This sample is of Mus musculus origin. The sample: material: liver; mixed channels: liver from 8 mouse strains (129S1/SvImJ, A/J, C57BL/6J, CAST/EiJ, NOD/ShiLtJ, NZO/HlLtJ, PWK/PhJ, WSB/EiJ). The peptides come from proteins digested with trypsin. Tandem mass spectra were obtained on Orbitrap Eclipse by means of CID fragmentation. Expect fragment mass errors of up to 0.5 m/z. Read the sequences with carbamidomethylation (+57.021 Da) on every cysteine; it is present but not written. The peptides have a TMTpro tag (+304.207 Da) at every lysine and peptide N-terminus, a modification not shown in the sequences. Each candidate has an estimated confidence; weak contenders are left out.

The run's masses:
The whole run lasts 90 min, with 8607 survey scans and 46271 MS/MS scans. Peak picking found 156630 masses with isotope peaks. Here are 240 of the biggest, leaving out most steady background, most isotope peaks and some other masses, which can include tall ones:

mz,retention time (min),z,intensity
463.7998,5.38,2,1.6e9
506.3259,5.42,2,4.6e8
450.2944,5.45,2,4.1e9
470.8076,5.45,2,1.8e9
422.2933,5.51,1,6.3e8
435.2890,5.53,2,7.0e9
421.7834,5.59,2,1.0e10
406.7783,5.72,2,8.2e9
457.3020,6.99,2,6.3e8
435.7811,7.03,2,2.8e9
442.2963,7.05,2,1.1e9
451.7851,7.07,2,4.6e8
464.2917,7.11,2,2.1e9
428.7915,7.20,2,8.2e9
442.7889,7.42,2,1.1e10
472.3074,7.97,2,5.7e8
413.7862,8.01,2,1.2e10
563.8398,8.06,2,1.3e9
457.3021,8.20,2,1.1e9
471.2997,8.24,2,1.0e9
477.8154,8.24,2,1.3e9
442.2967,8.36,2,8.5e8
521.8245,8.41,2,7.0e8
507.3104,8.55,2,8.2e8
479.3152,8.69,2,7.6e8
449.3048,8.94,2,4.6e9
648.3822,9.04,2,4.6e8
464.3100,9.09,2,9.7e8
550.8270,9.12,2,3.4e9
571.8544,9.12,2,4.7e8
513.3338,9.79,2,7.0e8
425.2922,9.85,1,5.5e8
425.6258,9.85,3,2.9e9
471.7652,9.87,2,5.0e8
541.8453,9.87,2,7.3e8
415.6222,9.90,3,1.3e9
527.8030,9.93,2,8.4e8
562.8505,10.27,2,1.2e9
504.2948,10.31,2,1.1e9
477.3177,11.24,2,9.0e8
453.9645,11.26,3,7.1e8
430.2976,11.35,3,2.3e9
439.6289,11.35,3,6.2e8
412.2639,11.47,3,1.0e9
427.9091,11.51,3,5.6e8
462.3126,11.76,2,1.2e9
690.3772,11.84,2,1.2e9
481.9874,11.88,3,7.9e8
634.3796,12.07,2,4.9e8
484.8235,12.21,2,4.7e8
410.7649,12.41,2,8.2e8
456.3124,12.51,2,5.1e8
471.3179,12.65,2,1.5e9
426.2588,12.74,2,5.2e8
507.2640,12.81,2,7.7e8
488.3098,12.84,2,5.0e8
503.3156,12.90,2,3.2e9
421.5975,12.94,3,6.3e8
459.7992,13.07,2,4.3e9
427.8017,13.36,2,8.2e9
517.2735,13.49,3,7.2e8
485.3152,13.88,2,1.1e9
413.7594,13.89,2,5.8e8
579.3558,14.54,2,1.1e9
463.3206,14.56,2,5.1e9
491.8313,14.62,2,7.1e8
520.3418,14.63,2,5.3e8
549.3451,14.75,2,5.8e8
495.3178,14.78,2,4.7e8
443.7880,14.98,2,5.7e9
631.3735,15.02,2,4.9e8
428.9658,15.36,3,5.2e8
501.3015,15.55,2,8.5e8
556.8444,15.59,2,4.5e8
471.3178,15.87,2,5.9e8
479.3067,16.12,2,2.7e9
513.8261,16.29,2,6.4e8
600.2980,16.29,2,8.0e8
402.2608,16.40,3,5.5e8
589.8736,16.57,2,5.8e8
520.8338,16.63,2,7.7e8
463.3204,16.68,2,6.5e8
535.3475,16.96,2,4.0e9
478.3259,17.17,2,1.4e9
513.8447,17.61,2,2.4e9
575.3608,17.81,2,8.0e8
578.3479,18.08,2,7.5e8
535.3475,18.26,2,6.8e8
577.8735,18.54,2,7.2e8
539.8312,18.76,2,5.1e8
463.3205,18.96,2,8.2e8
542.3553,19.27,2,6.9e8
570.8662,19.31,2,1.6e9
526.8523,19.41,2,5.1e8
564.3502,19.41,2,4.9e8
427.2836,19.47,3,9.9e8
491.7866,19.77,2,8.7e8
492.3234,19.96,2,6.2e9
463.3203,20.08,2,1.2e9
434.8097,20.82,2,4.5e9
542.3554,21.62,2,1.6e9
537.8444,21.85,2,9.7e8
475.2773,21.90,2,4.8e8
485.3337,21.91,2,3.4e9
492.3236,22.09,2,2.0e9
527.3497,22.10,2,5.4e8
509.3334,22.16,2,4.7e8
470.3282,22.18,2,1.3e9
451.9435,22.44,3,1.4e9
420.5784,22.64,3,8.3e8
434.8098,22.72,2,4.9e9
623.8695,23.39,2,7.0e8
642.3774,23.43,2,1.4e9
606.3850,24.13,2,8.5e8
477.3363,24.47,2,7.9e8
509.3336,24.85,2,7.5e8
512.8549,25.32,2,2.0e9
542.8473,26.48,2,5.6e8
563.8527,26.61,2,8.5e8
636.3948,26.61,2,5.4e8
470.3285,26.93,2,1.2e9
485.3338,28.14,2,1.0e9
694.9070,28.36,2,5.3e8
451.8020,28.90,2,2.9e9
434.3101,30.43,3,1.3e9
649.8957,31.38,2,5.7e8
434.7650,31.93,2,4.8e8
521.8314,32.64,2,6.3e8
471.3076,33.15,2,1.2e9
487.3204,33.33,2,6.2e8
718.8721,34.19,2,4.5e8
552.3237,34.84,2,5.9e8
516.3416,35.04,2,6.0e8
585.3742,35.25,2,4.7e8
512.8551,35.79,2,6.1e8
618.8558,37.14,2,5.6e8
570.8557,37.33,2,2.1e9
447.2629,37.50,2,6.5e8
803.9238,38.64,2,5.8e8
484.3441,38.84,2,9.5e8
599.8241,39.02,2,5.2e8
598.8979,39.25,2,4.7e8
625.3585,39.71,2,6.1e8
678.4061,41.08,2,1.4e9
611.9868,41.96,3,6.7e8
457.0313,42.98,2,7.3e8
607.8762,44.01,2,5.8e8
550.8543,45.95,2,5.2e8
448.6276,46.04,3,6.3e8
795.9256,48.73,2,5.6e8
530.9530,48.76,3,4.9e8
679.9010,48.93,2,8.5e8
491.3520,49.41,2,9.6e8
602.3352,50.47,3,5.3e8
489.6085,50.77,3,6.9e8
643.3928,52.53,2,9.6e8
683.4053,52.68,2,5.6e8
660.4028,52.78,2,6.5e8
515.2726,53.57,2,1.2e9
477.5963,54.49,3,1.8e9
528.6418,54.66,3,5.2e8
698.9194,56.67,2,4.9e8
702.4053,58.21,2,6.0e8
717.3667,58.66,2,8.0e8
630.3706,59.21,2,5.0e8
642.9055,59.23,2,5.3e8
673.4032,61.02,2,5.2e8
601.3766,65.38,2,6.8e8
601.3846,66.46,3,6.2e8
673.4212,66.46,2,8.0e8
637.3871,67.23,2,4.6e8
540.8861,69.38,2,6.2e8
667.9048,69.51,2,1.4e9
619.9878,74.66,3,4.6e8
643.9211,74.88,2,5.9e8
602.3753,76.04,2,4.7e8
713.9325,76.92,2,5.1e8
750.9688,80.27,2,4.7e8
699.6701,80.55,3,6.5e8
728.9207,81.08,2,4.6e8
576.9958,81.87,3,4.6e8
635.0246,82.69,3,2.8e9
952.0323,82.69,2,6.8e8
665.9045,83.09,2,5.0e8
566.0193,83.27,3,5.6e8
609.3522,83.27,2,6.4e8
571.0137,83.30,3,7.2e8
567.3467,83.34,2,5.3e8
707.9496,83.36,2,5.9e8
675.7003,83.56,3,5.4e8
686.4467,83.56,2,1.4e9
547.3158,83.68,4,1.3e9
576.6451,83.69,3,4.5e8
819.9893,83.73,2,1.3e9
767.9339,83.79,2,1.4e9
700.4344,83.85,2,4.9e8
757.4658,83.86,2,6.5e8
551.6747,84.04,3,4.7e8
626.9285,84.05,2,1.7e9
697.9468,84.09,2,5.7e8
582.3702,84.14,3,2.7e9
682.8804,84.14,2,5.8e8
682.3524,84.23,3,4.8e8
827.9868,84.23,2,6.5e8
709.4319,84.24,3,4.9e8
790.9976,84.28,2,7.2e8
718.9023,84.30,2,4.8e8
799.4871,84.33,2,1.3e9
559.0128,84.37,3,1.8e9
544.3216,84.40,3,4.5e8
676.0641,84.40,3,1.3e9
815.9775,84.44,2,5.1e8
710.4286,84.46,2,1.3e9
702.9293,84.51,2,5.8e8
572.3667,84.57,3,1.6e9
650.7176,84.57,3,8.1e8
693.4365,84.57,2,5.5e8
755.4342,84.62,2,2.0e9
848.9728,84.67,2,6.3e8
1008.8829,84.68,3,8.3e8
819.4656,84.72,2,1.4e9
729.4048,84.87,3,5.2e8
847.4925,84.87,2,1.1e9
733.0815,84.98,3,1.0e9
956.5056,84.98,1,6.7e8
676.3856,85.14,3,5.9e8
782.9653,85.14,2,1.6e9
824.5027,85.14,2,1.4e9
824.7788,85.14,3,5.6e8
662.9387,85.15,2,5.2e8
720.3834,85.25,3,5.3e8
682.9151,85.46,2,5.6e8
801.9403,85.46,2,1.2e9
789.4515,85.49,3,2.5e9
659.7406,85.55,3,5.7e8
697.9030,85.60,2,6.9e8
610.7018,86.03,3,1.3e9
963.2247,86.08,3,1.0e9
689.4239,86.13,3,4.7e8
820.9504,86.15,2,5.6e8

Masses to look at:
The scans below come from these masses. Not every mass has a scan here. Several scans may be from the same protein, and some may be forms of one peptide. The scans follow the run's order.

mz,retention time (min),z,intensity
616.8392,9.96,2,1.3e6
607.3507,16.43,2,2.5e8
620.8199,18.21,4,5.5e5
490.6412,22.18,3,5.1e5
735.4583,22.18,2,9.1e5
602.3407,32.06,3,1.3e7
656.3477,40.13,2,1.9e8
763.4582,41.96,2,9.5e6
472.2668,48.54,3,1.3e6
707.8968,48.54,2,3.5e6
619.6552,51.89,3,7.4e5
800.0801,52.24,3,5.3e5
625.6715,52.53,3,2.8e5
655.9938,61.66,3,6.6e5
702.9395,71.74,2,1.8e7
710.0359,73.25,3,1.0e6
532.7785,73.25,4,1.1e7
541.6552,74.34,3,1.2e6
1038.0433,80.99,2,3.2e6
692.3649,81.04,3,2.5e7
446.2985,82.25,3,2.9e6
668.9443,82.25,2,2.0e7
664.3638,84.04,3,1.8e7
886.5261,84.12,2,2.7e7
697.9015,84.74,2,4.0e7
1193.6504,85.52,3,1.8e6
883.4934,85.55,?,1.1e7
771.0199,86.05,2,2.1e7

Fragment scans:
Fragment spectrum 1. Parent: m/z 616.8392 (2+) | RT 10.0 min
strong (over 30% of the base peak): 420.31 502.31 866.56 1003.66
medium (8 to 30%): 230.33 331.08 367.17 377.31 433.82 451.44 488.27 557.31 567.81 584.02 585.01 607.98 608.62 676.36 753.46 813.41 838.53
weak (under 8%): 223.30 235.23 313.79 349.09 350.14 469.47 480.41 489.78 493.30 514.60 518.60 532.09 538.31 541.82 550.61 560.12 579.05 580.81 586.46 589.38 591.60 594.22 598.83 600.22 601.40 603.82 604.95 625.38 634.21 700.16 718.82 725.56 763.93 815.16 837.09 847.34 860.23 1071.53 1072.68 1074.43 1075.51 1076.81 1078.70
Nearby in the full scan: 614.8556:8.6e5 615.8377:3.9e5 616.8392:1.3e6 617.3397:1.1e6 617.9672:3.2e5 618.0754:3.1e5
Proposed sequence: DHPVIHPN
Match confidence: very high
Protein: Choline dehydrogenase, mitochondrial (Chdh, Q8BJ64)
Fragment matches:
ion	m/z
b6++	502.31
b5	866.56
b6	1003.66
b1	420.31
precursor-H2O++	607.98
y7	813.41
b2	557.31
precursor-NH3++	608.62
b4	753.46
y2	230.33
y3	367.17
y6	676.36
a5	838.53
b5++	433.82
b4++	377.31
y4	480.41
a7	1072.68

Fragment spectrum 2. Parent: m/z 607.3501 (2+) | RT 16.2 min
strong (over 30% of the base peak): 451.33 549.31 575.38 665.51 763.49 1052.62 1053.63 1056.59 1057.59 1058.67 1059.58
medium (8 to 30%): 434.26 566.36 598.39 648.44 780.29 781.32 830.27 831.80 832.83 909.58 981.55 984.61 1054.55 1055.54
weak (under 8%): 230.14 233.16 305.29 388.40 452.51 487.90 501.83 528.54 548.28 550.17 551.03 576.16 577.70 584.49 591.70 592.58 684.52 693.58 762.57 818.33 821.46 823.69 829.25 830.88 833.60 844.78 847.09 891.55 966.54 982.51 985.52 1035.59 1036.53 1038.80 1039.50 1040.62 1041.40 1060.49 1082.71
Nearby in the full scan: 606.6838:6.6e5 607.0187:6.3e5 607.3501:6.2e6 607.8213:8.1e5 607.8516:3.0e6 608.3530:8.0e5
Proposed sequence: not identified

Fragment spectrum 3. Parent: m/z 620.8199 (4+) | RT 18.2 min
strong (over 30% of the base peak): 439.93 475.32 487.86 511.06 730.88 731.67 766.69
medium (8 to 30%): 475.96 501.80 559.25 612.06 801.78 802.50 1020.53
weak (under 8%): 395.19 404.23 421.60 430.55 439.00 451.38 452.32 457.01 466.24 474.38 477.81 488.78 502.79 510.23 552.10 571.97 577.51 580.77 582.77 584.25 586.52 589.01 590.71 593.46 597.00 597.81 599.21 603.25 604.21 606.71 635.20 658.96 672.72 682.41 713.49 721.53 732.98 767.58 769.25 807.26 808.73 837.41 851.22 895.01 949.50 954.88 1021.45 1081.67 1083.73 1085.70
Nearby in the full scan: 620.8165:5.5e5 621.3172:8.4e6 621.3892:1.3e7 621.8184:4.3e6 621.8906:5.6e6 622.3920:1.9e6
Proposed sequence: DGTGGDAAAPGAAGTQAELPHRR
Match confidence: very high
Protein: Protein ERGIC-53 (Lman1, Q9D0F3)
Fragment matches:
ion	m/z
y14++	730.88
y7++ or b7++	439.93
y15++	766.69
b8++	475.32
y14+++	487.86
b16++ or y16++	801.78
b9	1020.53
b10++	559.25
b9 isotope	1021.45
b4	635.20
y18++	895.01

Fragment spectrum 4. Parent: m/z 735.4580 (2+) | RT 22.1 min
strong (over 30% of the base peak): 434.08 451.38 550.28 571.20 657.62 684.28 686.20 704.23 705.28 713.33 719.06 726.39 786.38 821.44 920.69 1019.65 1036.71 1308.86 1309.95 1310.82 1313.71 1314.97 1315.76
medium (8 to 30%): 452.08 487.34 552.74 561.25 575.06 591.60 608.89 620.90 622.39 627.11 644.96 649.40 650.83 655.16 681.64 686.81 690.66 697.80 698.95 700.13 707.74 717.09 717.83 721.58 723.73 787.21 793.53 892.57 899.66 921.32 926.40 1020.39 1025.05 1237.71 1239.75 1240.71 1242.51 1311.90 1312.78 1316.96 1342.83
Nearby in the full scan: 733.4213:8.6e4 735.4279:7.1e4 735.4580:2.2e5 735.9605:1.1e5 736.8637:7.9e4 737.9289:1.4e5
Proposed sequence: EHLHVVK
Match confidence: very high
Protein: Protein ERGIC-53 (Lman1, Q9D0F3)
Fragment matches:
ion	m/z
y1	451.38
b6	1019.65
b3	684.28
y6	1036.71
b5	920.69
y4	786.38
b2	571.20
b4	821.44
precursor-H2O++	726.39
y2	550.28
b1	434.08
y5	899.66
y3	649.40
y4 isotope	787.21

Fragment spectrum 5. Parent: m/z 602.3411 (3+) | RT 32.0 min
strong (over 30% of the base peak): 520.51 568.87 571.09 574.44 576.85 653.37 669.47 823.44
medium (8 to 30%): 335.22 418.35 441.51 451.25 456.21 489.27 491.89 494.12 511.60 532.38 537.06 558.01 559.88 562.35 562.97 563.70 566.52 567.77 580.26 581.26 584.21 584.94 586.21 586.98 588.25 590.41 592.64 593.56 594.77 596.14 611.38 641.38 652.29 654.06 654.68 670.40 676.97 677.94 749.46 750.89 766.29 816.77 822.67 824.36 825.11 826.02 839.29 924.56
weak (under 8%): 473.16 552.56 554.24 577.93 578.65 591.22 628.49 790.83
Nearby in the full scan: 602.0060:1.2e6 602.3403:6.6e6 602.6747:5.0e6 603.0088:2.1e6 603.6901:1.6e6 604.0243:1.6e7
Proposed sequence: QVHPDTGISS(fo)K
Match confidence: moderate
Lower-ranked matches: QVHPDTGIS(fo)SK [very low]
Protein: Histone H2B type 1-C/E/G (H2bc4, Q6ZWY9) (or a close relative)
Fragment matches (best match):
ion	m/z
y8++	568.87
b8++	576.85
y3	653.37
b3	669.47
y7++ or b7++	520.51
y5	823.44
b2	532.38
y6	924.56
y2	566.52
b5++	441.51
b4-NH3 or y4-NH3	749.46
b6++	491.89
y1	451.25
b10++ or y10-H2O++	677.94
y5 isotope	824.36
b3++	335.22
b3 isotope	670.40
a3	641.38
y9-H2O++	628.49

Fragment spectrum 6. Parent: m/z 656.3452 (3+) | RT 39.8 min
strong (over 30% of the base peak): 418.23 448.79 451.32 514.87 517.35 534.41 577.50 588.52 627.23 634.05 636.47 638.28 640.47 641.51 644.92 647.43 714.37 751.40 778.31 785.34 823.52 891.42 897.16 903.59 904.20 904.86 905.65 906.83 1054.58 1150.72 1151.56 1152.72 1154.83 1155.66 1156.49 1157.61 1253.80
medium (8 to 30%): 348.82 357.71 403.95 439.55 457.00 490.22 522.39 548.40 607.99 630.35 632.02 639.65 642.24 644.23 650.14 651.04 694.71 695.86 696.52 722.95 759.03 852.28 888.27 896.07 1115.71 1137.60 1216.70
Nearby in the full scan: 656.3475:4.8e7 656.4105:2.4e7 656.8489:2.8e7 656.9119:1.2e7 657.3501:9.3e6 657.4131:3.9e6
Proposed sequence: LVAYTSDQAHSSVER
Match confidence: very high
Protein: Aromatic-L-amino-acid decarboxylase (Ddc, O88533)
Fragment matches:
ion	m/z
y6	714.37
y5	577.50
b4	751.40
b14++	897.16
b7	1054.58
b2	517.35
b3	588.52
y9++	514.87
b9++	627.23
b1	418.23
y7	785.34
b9	1253.80
y11	1216.70
b10++	695.86
y4	490.22
y6++	357.71
b5	852.28
y10	1115.71

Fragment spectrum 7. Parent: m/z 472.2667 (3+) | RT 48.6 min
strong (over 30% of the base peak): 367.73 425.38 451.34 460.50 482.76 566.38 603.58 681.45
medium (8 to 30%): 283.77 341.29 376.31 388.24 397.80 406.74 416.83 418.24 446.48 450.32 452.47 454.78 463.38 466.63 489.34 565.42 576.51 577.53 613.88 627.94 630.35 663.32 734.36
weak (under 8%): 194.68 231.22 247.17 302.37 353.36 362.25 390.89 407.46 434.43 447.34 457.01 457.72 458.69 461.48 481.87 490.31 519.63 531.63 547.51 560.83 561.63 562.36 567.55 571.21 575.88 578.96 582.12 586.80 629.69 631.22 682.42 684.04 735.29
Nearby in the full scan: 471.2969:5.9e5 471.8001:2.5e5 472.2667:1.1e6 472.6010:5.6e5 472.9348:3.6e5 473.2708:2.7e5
Proposed sequence: ALNMDDK
Match confidence: very high
Protein: Deoxyribose-phosphate aldolase (Dera, Q91YP3)
Fragment matches:
ion	m/z
b5++	425.38
y2	566.38
y1	451.34
b4++	367.73
y3	681.45
b6++	482.76
y3++	341.29
y4-H2O++	397.80
y5-H2O++	454.78
b1	376.31
y4++	406.74
b2	489.34
y1 isotope	452.47
y2++	283.77
b4	734.36
precursor-H2O+++	466.63
y3 isotope	682.42
b4 isotope	735.29
b2 isotope	490.31
y2 isotope	567.55

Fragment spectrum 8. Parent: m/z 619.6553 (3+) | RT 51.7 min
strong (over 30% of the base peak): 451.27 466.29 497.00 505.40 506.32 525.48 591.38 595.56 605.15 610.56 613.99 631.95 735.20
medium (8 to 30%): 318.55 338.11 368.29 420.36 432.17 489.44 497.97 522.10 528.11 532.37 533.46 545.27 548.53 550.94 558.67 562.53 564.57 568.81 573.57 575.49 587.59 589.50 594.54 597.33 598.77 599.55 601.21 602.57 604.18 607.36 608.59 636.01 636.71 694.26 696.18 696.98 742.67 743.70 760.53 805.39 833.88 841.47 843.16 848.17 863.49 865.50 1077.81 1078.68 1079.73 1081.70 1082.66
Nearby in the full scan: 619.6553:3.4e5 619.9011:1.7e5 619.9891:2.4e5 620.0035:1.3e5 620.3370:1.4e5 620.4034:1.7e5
Proposed sequence: TVMVQEGNVEGAYR
Match confidence: very high
Protein: Small ribosomal subunit protein bS21m (Mrps21, P58059)
Fragment matches:
ion	m/z
b9++	631.95
y5	595.56
b7++	525.48
y4	466.29
b2	505.40
precursor-H2O+++	613.99
y8	865.50
b12++	760.53
b5	863.49
y2	338.11
y6	694.26

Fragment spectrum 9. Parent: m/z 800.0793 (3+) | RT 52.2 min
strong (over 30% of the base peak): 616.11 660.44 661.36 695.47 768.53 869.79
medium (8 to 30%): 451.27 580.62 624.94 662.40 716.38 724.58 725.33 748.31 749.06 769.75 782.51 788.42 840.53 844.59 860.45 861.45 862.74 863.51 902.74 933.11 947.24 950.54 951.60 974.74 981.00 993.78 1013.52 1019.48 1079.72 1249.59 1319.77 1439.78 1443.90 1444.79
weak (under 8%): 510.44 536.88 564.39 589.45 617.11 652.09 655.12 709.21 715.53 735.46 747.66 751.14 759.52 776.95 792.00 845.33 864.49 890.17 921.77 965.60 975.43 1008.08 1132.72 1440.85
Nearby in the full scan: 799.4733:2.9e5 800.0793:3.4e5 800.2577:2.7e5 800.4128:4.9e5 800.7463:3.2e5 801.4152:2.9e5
Proposed sequence: DEVQNEGTAAESDSPLK
Match confidence: very high
Protein: Cell cycle and apoptosis regulator protein 2 (Ccar2, Q8VDP4)
Fragment matches:
ion	m/z
b14++	869.79
y3	661.36
b12++	768.53
b10++	660.44
b9-H2O++	616.11
b11++	725.33
y1	451.27
y3 isotope	662.40
y6	950.54
b16++	974.74
y7	1079.72
y5	863.51
b6	1019.48
b10	1319.77
b9++	624.94
y6 isotope	951.60
y16-H2O++	981.00
b14-H2O++	860.45
b16-H2O++	965.60
y2	564.39
b8++	589.45
y5 isotope	864.49

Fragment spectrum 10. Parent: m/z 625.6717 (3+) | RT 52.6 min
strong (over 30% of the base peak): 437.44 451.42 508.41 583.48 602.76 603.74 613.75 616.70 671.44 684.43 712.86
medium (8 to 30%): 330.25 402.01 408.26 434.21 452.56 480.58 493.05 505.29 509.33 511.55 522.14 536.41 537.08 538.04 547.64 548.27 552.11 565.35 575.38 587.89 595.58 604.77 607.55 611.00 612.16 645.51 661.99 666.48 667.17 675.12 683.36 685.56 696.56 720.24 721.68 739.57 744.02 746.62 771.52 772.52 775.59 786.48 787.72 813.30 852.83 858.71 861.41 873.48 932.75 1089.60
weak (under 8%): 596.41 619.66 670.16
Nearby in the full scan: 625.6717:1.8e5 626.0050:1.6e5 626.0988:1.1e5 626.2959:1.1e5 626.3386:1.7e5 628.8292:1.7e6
Proposed sequence: EPQLTSEDYGK
Match confidence: very high
Protein: Spectrin alpha chain, erythrocytic 1 (Spta1, P08032)
Fragment matches:
ion	m/z
b10++	712.86
y2	508.41
b9++	684.43
b8++	602.76
y1	451.42
y3	671.44
b5++	437.44
b1	434.21
y1 isotope	452.56
y4	786.48
y2 isotope	509.33
y10++	721.68
b5	873.48
b7	1089.60
precursor-H2O+++	619.66

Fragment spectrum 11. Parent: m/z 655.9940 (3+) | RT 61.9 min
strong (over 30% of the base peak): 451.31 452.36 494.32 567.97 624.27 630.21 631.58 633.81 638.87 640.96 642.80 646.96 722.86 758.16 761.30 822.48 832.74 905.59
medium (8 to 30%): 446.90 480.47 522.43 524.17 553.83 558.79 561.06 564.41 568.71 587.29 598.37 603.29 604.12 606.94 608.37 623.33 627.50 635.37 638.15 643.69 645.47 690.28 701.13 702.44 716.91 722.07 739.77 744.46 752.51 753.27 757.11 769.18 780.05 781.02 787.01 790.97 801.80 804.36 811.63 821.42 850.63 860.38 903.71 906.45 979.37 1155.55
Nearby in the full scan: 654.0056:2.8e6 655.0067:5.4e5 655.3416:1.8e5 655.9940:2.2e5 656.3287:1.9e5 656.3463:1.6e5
Proposed sequence: MVEEGHFAAEDIASR
Match confidence: very high
Protein: Spectrin alpha chain, erythrocytic 1 (Spta1, P08032)
Fragment matches:
ion	m/z
b7++	567.97
b6++	494.32
y7	761.30
b9++	638.87
y9	979.37
y10++ or b7-H2O++	558.79
y11++	587.29
b8++	603.29
y5	561.06
y6	690.28

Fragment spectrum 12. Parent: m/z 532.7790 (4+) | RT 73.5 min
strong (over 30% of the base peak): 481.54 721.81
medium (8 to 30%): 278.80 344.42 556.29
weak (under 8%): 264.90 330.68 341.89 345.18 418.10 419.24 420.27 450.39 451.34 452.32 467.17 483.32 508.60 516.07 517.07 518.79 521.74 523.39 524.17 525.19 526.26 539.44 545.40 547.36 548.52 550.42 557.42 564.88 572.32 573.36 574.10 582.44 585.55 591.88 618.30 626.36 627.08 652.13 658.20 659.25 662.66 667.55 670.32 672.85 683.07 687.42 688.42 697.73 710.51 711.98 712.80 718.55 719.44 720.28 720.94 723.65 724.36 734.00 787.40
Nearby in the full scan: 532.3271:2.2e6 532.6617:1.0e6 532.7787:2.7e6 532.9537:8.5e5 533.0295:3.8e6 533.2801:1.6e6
Proposed sequence: NHMPYTDAVLHEIQR
Match confidence: very high
Protein: Cytochrome P450 2C70 (Cyp2c70, Q91W64)
Fragment matches:
ion	m/z
y12++	721.81
y12+++	481.54
b2++	278.80
b2	556.29
b3++	344.42
b3	687.42
y8++	483.32
b1	419.24
b2 isotope	557.42
b9++	667.55
y4	545.40
b1 isotope	420.27
b3 isotope	688.42

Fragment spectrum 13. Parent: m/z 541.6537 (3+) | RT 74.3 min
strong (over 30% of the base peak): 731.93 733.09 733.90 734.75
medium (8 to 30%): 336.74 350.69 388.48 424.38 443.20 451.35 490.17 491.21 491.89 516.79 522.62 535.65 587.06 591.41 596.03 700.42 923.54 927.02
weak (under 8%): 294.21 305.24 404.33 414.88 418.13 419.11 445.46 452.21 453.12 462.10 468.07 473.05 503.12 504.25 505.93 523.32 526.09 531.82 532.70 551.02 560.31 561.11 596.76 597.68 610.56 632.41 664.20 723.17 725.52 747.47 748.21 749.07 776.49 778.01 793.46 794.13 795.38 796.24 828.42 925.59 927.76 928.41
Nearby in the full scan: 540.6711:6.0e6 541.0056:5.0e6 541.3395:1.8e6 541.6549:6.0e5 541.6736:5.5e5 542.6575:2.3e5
Proposed sequence: ANPIQGFS(-h2o)AK
Match confidence: low
Protein: Cytochrome c oxidase subunit 4 isoform 1, mitochondrial (Cox4i1, P19783), if the peptide is right
Fragment matches:
ion	m/z
y1	451.35
b7++	516.79
b6++	443.20
b4	700.42
b9++	587.06
y3	591.41
y6	923.54
precursor-H2O+++	535.65
b2	490.17
y5	795.38
y1 isotope	452.21
b5	828.42
y5 isotope	796.24

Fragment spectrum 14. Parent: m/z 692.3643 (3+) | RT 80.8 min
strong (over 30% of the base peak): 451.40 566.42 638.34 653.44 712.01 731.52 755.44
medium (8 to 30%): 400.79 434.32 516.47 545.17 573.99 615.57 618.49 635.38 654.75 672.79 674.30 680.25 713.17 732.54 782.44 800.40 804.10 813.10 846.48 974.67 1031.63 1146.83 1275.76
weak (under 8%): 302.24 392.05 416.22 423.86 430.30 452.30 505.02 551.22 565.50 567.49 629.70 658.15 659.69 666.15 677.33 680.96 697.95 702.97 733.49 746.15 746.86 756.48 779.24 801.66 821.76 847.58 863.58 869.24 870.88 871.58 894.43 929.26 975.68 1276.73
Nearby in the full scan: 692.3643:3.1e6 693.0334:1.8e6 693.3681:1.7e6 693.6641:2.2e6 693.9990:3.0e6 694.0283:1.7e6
Proposed sequence: EALIDQGDEFSDK
Match confidence: very high
Protein: Cytochrome P450 2C70 (Cyp2c70, Q91W64)
Fragment matches:
ion	m/z
y3	653.44
b9++	638.34
b4	731.52
b10++	712.01
y2	566.42
y1	451.40
b11++	755.44
y4	800.40
b3	618.49
b6	974.67
b8++	573.99
b5	846.48
b9	1275.76
b12++	813.10
b4 isotope	732.54
y9++	672.79
b7	1031.63
y8++	615.57
y3-H2O	635.38
b7++	516.47
y4-H2O	782.44
y4++	400.79
b1	434.32
b12-H2O++	804.10
y2 isotope	567.49
b5 isotope	847.58
b9 isotope	1276.73
b6 isotope	975.68
b10-H2O++	702.97
y1 isotope	452.30

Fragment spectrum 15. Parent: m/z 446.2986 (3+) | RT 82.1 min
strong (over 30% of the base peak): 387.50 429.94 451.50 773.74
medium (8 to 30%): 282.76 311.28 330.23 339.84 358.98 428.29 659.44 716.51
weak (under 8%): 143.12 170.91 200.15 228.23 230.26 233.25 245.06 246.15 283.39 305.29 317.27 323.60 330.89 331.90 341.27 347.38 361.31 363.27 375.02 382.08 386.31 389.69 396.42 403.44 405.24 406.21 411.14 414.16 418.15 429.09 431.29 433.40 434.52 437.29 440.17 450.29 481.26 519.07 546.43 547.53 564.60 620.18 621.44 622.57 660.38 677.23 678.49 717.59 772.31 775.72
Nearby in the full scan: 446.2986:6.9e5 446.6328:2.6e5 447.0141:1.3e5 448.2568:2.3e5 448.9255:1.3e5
Proposed sequence: AGLIGGIK
Match confidence: very high
Protein: Aromatic-L-amino-acid decarboxylase (Ddc, O88533)
Fragment matches:
ion	m/z
b6	773.74
y1	451.50
b6++	387.50
b5++	358.98
y4++	339.84
b4	659.44
y3++	311.28
y2++	282.76
b4++	330.23
b5	716.51
y4	678.49
y3	621.44
y5++	396.42
y2	564.60
b4 isotope	660.38
b5 isotope	717.59
y3 isotope	622.57

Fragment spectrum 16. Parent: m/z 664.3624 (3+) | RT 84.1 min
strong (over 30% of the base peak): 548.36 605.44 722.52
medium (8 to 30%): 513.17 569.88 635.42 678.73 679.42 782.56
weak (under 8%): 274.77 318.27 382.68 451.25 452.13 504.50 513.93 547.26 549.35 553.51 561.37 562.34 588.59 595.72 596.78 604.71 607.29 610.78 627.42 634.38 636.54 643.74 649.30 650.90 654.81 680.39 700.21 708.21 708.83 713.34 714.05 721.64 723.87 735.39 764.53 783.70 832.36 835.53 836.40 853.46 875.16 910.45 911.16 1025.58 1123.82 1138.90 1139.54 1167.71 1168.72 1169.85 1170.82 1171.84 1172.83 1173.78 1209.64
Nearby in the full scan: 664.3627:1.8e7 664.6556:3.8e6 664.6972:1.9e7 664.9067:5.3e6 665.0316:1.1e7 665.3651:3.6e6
Proposed sequence: NFETNDLAFSPK
Match confidence: very high
Protein: 2-Hydroxyacid oxidase 1 (Hao1, Q9WU19)
Fragment matches:
ion	m/z
b10++	722.52
b8++	605.44
y2	548.36
b7++	569.88
y3	635.42
b9++	678.73
y4	782.56
b6++	513.17
y1	451.25
y3 isotope	636.54
b8	1209.64
b6	1025.58
y4-H2O	764.53
y3++	318.27
y4 isotope	783.70
y1 isotope	452.13
y5-H2O	835.53
y5	853.46
b5	910.45

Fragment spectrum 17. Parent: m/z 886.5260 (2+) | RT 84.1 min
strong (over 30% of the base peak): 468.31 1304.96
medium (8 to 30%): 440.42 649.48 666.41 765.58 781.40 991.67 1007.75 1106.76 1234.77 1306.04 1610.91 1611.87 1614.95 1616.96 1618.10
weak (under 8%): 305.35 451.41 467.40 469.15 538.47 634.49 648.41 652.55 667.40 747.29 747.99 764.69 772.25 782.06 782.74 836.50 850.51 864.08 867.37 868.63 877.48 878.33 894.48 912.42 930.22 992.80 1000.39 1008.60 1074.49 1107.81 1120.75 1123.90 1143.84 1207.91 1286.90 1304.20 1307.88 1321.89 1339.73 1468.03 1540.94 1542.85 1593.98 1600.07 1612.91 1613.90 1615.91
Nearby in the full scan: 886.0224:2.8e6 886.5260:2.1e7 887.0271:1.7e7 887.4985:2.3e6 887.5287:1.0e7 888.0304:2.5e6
Proposed sequence: YPSIIIDQSK
Match confidence: very high
Protein: UDP-glucuronosyltransferase 2A3 (Ugt2a3, Q8BWQ1)
Fragment matches:
ion	m/z
y9	1304.96
b1	468.31
b7	1106.76
y3	666.41
y9 isotope	1306.04
y6	1007.75
a1	440.42
y4	781.40
b4	765.58
y3-NH3	649.48
b6	991.67
b8	1234.77
y2	538.47
y1	451.41
b3	652.55
y5	894.48
b9	1321.89
y3-H2O	648.41
y7	1120.75
y6 isotope	1008.60
y9-H2O	1286.90
y8	1207.91
b6 isotope	992.80
b7 isotope	1107.81
y3 isotope	667.40
b1 isotope	469.15

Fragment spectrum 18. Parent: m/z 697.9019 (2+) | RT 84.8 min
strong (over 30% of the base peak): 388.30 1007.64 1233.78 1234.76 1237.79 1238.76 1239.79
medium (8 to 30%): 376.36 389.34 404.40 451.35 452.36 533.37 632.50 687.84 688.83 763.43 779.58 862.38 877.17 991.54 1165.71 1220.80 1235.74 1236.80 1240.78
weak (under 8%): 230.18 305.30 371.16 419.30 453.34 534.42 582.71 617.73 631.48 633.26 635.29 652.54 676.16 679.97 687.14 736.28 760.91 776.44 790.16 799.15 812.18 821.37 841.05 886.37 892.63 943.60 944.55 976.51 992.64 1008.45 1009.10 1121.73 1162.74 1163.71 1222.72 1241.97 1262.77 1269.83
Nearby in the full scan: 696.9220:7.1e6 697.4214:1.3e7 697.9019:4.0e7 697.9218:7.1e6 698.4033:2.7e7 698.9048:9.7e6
Proposed sequence: VEVFLDGGVR
Match confidence: very high
Protein: 2-Hydroxyacid oxidase 1 (Hao1, Q9WU19)
Fragment matches:
ion	m/z
b6	1007.64
y4	388.30
y9	991.54
b2	533.37
b1	404.40
precursor-H2O++	688.83
b9	1220.80
b3	632.50
b4	779.58
y8	862.38
y7	763.43
a1	376.36
y4 isotope	389.34
b6 isotope	1008.45
b8	1121.73
b2 isotope	534.42
b5	892.63
y9 isotope	992.64

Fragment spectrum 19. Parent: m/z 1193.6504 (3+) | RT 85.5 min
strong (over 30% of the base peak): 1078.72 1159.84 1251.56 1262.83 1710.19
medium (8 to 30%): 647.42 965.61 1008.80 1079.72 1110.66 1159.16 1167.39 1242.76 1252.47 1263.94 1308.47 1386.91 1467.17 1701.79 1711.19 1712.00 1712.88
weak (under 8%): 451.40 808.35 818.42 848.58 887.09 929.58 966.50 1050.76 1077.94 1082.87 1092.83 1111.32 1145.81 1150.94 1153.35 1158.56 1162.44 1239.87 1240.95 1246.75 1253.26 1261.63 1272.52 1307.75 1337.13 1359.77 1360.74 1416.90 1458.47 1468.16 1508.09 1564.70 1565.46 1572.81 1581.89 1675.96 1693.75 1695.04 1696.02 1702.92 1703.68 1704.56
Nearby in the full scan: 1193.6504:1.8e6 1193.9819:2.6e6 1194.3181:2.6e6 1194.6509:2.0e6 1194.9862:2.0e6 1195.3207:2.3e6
Proposed sequence: LNDGNFIPALGFGTYKPEEVNENK
Match confidence: very high
Protein: Aldo-keto reductase family 1, member C19 (Akr1c19, G3X9Y6)
Fragment matches:
ion	m/z
y17++	1251.56
b7	1078.72
y8	1262.83
y8 isotope	1263.94
b7 isotope	1079.72
y21++	1467.17
b16++	1159.16
b6	965.61
b3	647.42
y14++	1110.66
y12++	1008.80
y15++	1167.39
b6 isotope	966.50
b9	1246.75
b10	1359.77
y9	1695.04
b5	818.42
b10 isotope	1360.74
b22++	1508.09
y18++	1307.75
y9 isotope	1696.02
b11	1416.90
y10++	929.58
y1	451.40
b18++	1272.52

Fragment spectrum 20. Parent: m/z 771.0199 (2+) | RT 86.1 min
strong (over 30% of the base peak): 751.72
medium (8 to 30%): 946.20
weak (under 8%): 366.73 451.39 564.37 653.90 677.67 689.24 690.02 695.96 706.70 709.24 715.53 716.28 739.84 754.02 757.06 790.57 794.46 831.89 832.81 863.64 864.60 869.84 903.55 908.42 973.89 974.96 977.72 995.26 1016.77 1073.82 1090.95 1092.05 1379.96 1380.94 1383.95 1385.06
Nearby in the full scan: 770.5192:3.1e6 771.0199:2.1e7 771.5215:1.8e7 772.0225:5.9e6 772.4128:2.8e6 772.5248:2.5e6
Proposed sequence: YGLLLLLK
Match confidence: very high
Protein: Cytochrome P450 2C70 (Cyp2c70, Q91W64) (or a close relative)
Fragment matches:
ion	m/z
b4	751.72
y1	451.39
y2	564.37
b5	864.60
b6	977.72
y3	677.67

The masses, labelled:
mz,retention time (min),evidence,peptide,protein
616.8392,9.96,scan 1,DHPVIHPN,Chdh
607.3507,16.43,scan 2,no label,-
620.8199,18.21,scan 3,DGTGGDAAAPGAAGTQAELPHRR,Lman1
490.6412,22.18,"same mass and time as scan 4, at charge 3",EHLHVVK,Lman1
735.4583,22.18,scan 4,EHLHVVK,Lman1
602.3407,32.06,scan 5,QVHPDTGISS(fo)K (site uncertain),H2bc4 (or a close relative)
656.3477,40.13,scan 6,LVAYTSDQAHSSVER,Ddc
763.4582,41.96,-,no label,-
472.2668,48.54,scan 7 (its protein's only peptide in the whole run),ALNMDDK,Dera (rests on one peptide)
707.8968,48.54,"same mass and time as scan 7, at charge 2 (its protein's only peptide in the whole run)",ALNMDDK,Dera (rests on one peptide)
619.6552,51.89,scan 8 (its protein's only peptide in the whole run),TVMVQEGNVEGAYR,Mrps21 (rests on one peptide)
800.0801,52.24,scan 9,DEVQNEGTAAESDSPLK,Ccar2
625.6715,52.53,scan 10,EPQLTSEDYGK,Spta1
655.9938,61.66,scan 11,MVEEGHFAAEDIASR,Spta1
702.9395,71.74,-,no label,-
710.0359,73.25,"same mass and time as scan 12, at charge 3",NHMPYTDAVLHEIQR,Cyp2c70
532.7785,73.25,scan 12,NHMPYTDAVLHEIQR,Cyp2c70
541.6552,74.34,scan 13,ANPIQGFS(-h2o)AK (only a guess),"Cox4i1, if the peptide is right"
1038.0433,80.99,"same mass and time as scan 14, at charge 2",EALIDQGDEFSDK,Cyp2c70
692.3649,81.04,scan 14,EALIDQGDEFSDK,Cyp2c70
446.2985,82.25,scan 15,AGLIGGIK,Ddc
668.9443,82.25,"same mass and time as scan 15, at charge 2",AGLIGGIK,Ddc
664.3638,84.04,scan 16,NFETNDLAFSPK,Hao1
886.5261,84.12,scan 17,YPSIIIDQSK,Ugt2a3
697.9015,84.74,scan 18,VEVFLDGGVR,Hao1
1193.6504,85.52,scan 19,LNDGNFIPALGFGTYKPEEVNENK,Akr1c19
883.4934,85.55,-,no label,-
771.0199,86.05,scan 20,YGLLLLLK,Cyp2c70 (or a close relative)

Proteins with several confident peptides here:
- Scans 3 and 4: 2 peptides of Protein ERGIC-53 (Lman1, Q9D0F3). These scans cover residues 31-53 and 448-454 of its 517 residues.
- Scans 6 and 15: 2 peptides of Aromatic-L-amino-acid decarboxylase (Ddc, O88533). These scans cover residues 183-205 of its 480 residues.
- Scans 10 and 11: 2 peptides of Spectrin alpha chain, erythrocytic 1 (Spta1, P08032). These scans cover residues 282-292 and 857-871 of its 2415 residues.
- Scans 12, 14 and 20: 3 peptides of Cytochrome P450 2C70 (Cyp2c70, Q91W64). These scans cover residues 85-97, 307-314 and 342-356 of its 489 residues. 1 of the peptides could also come from a close relative.
- Scans 16 and 18: 2 peptides of 2-Hydroxyacid oxidase 1 (Hao1, Q9WU19). These scans cover residues 185-196 and 286-295 of its 370 residues.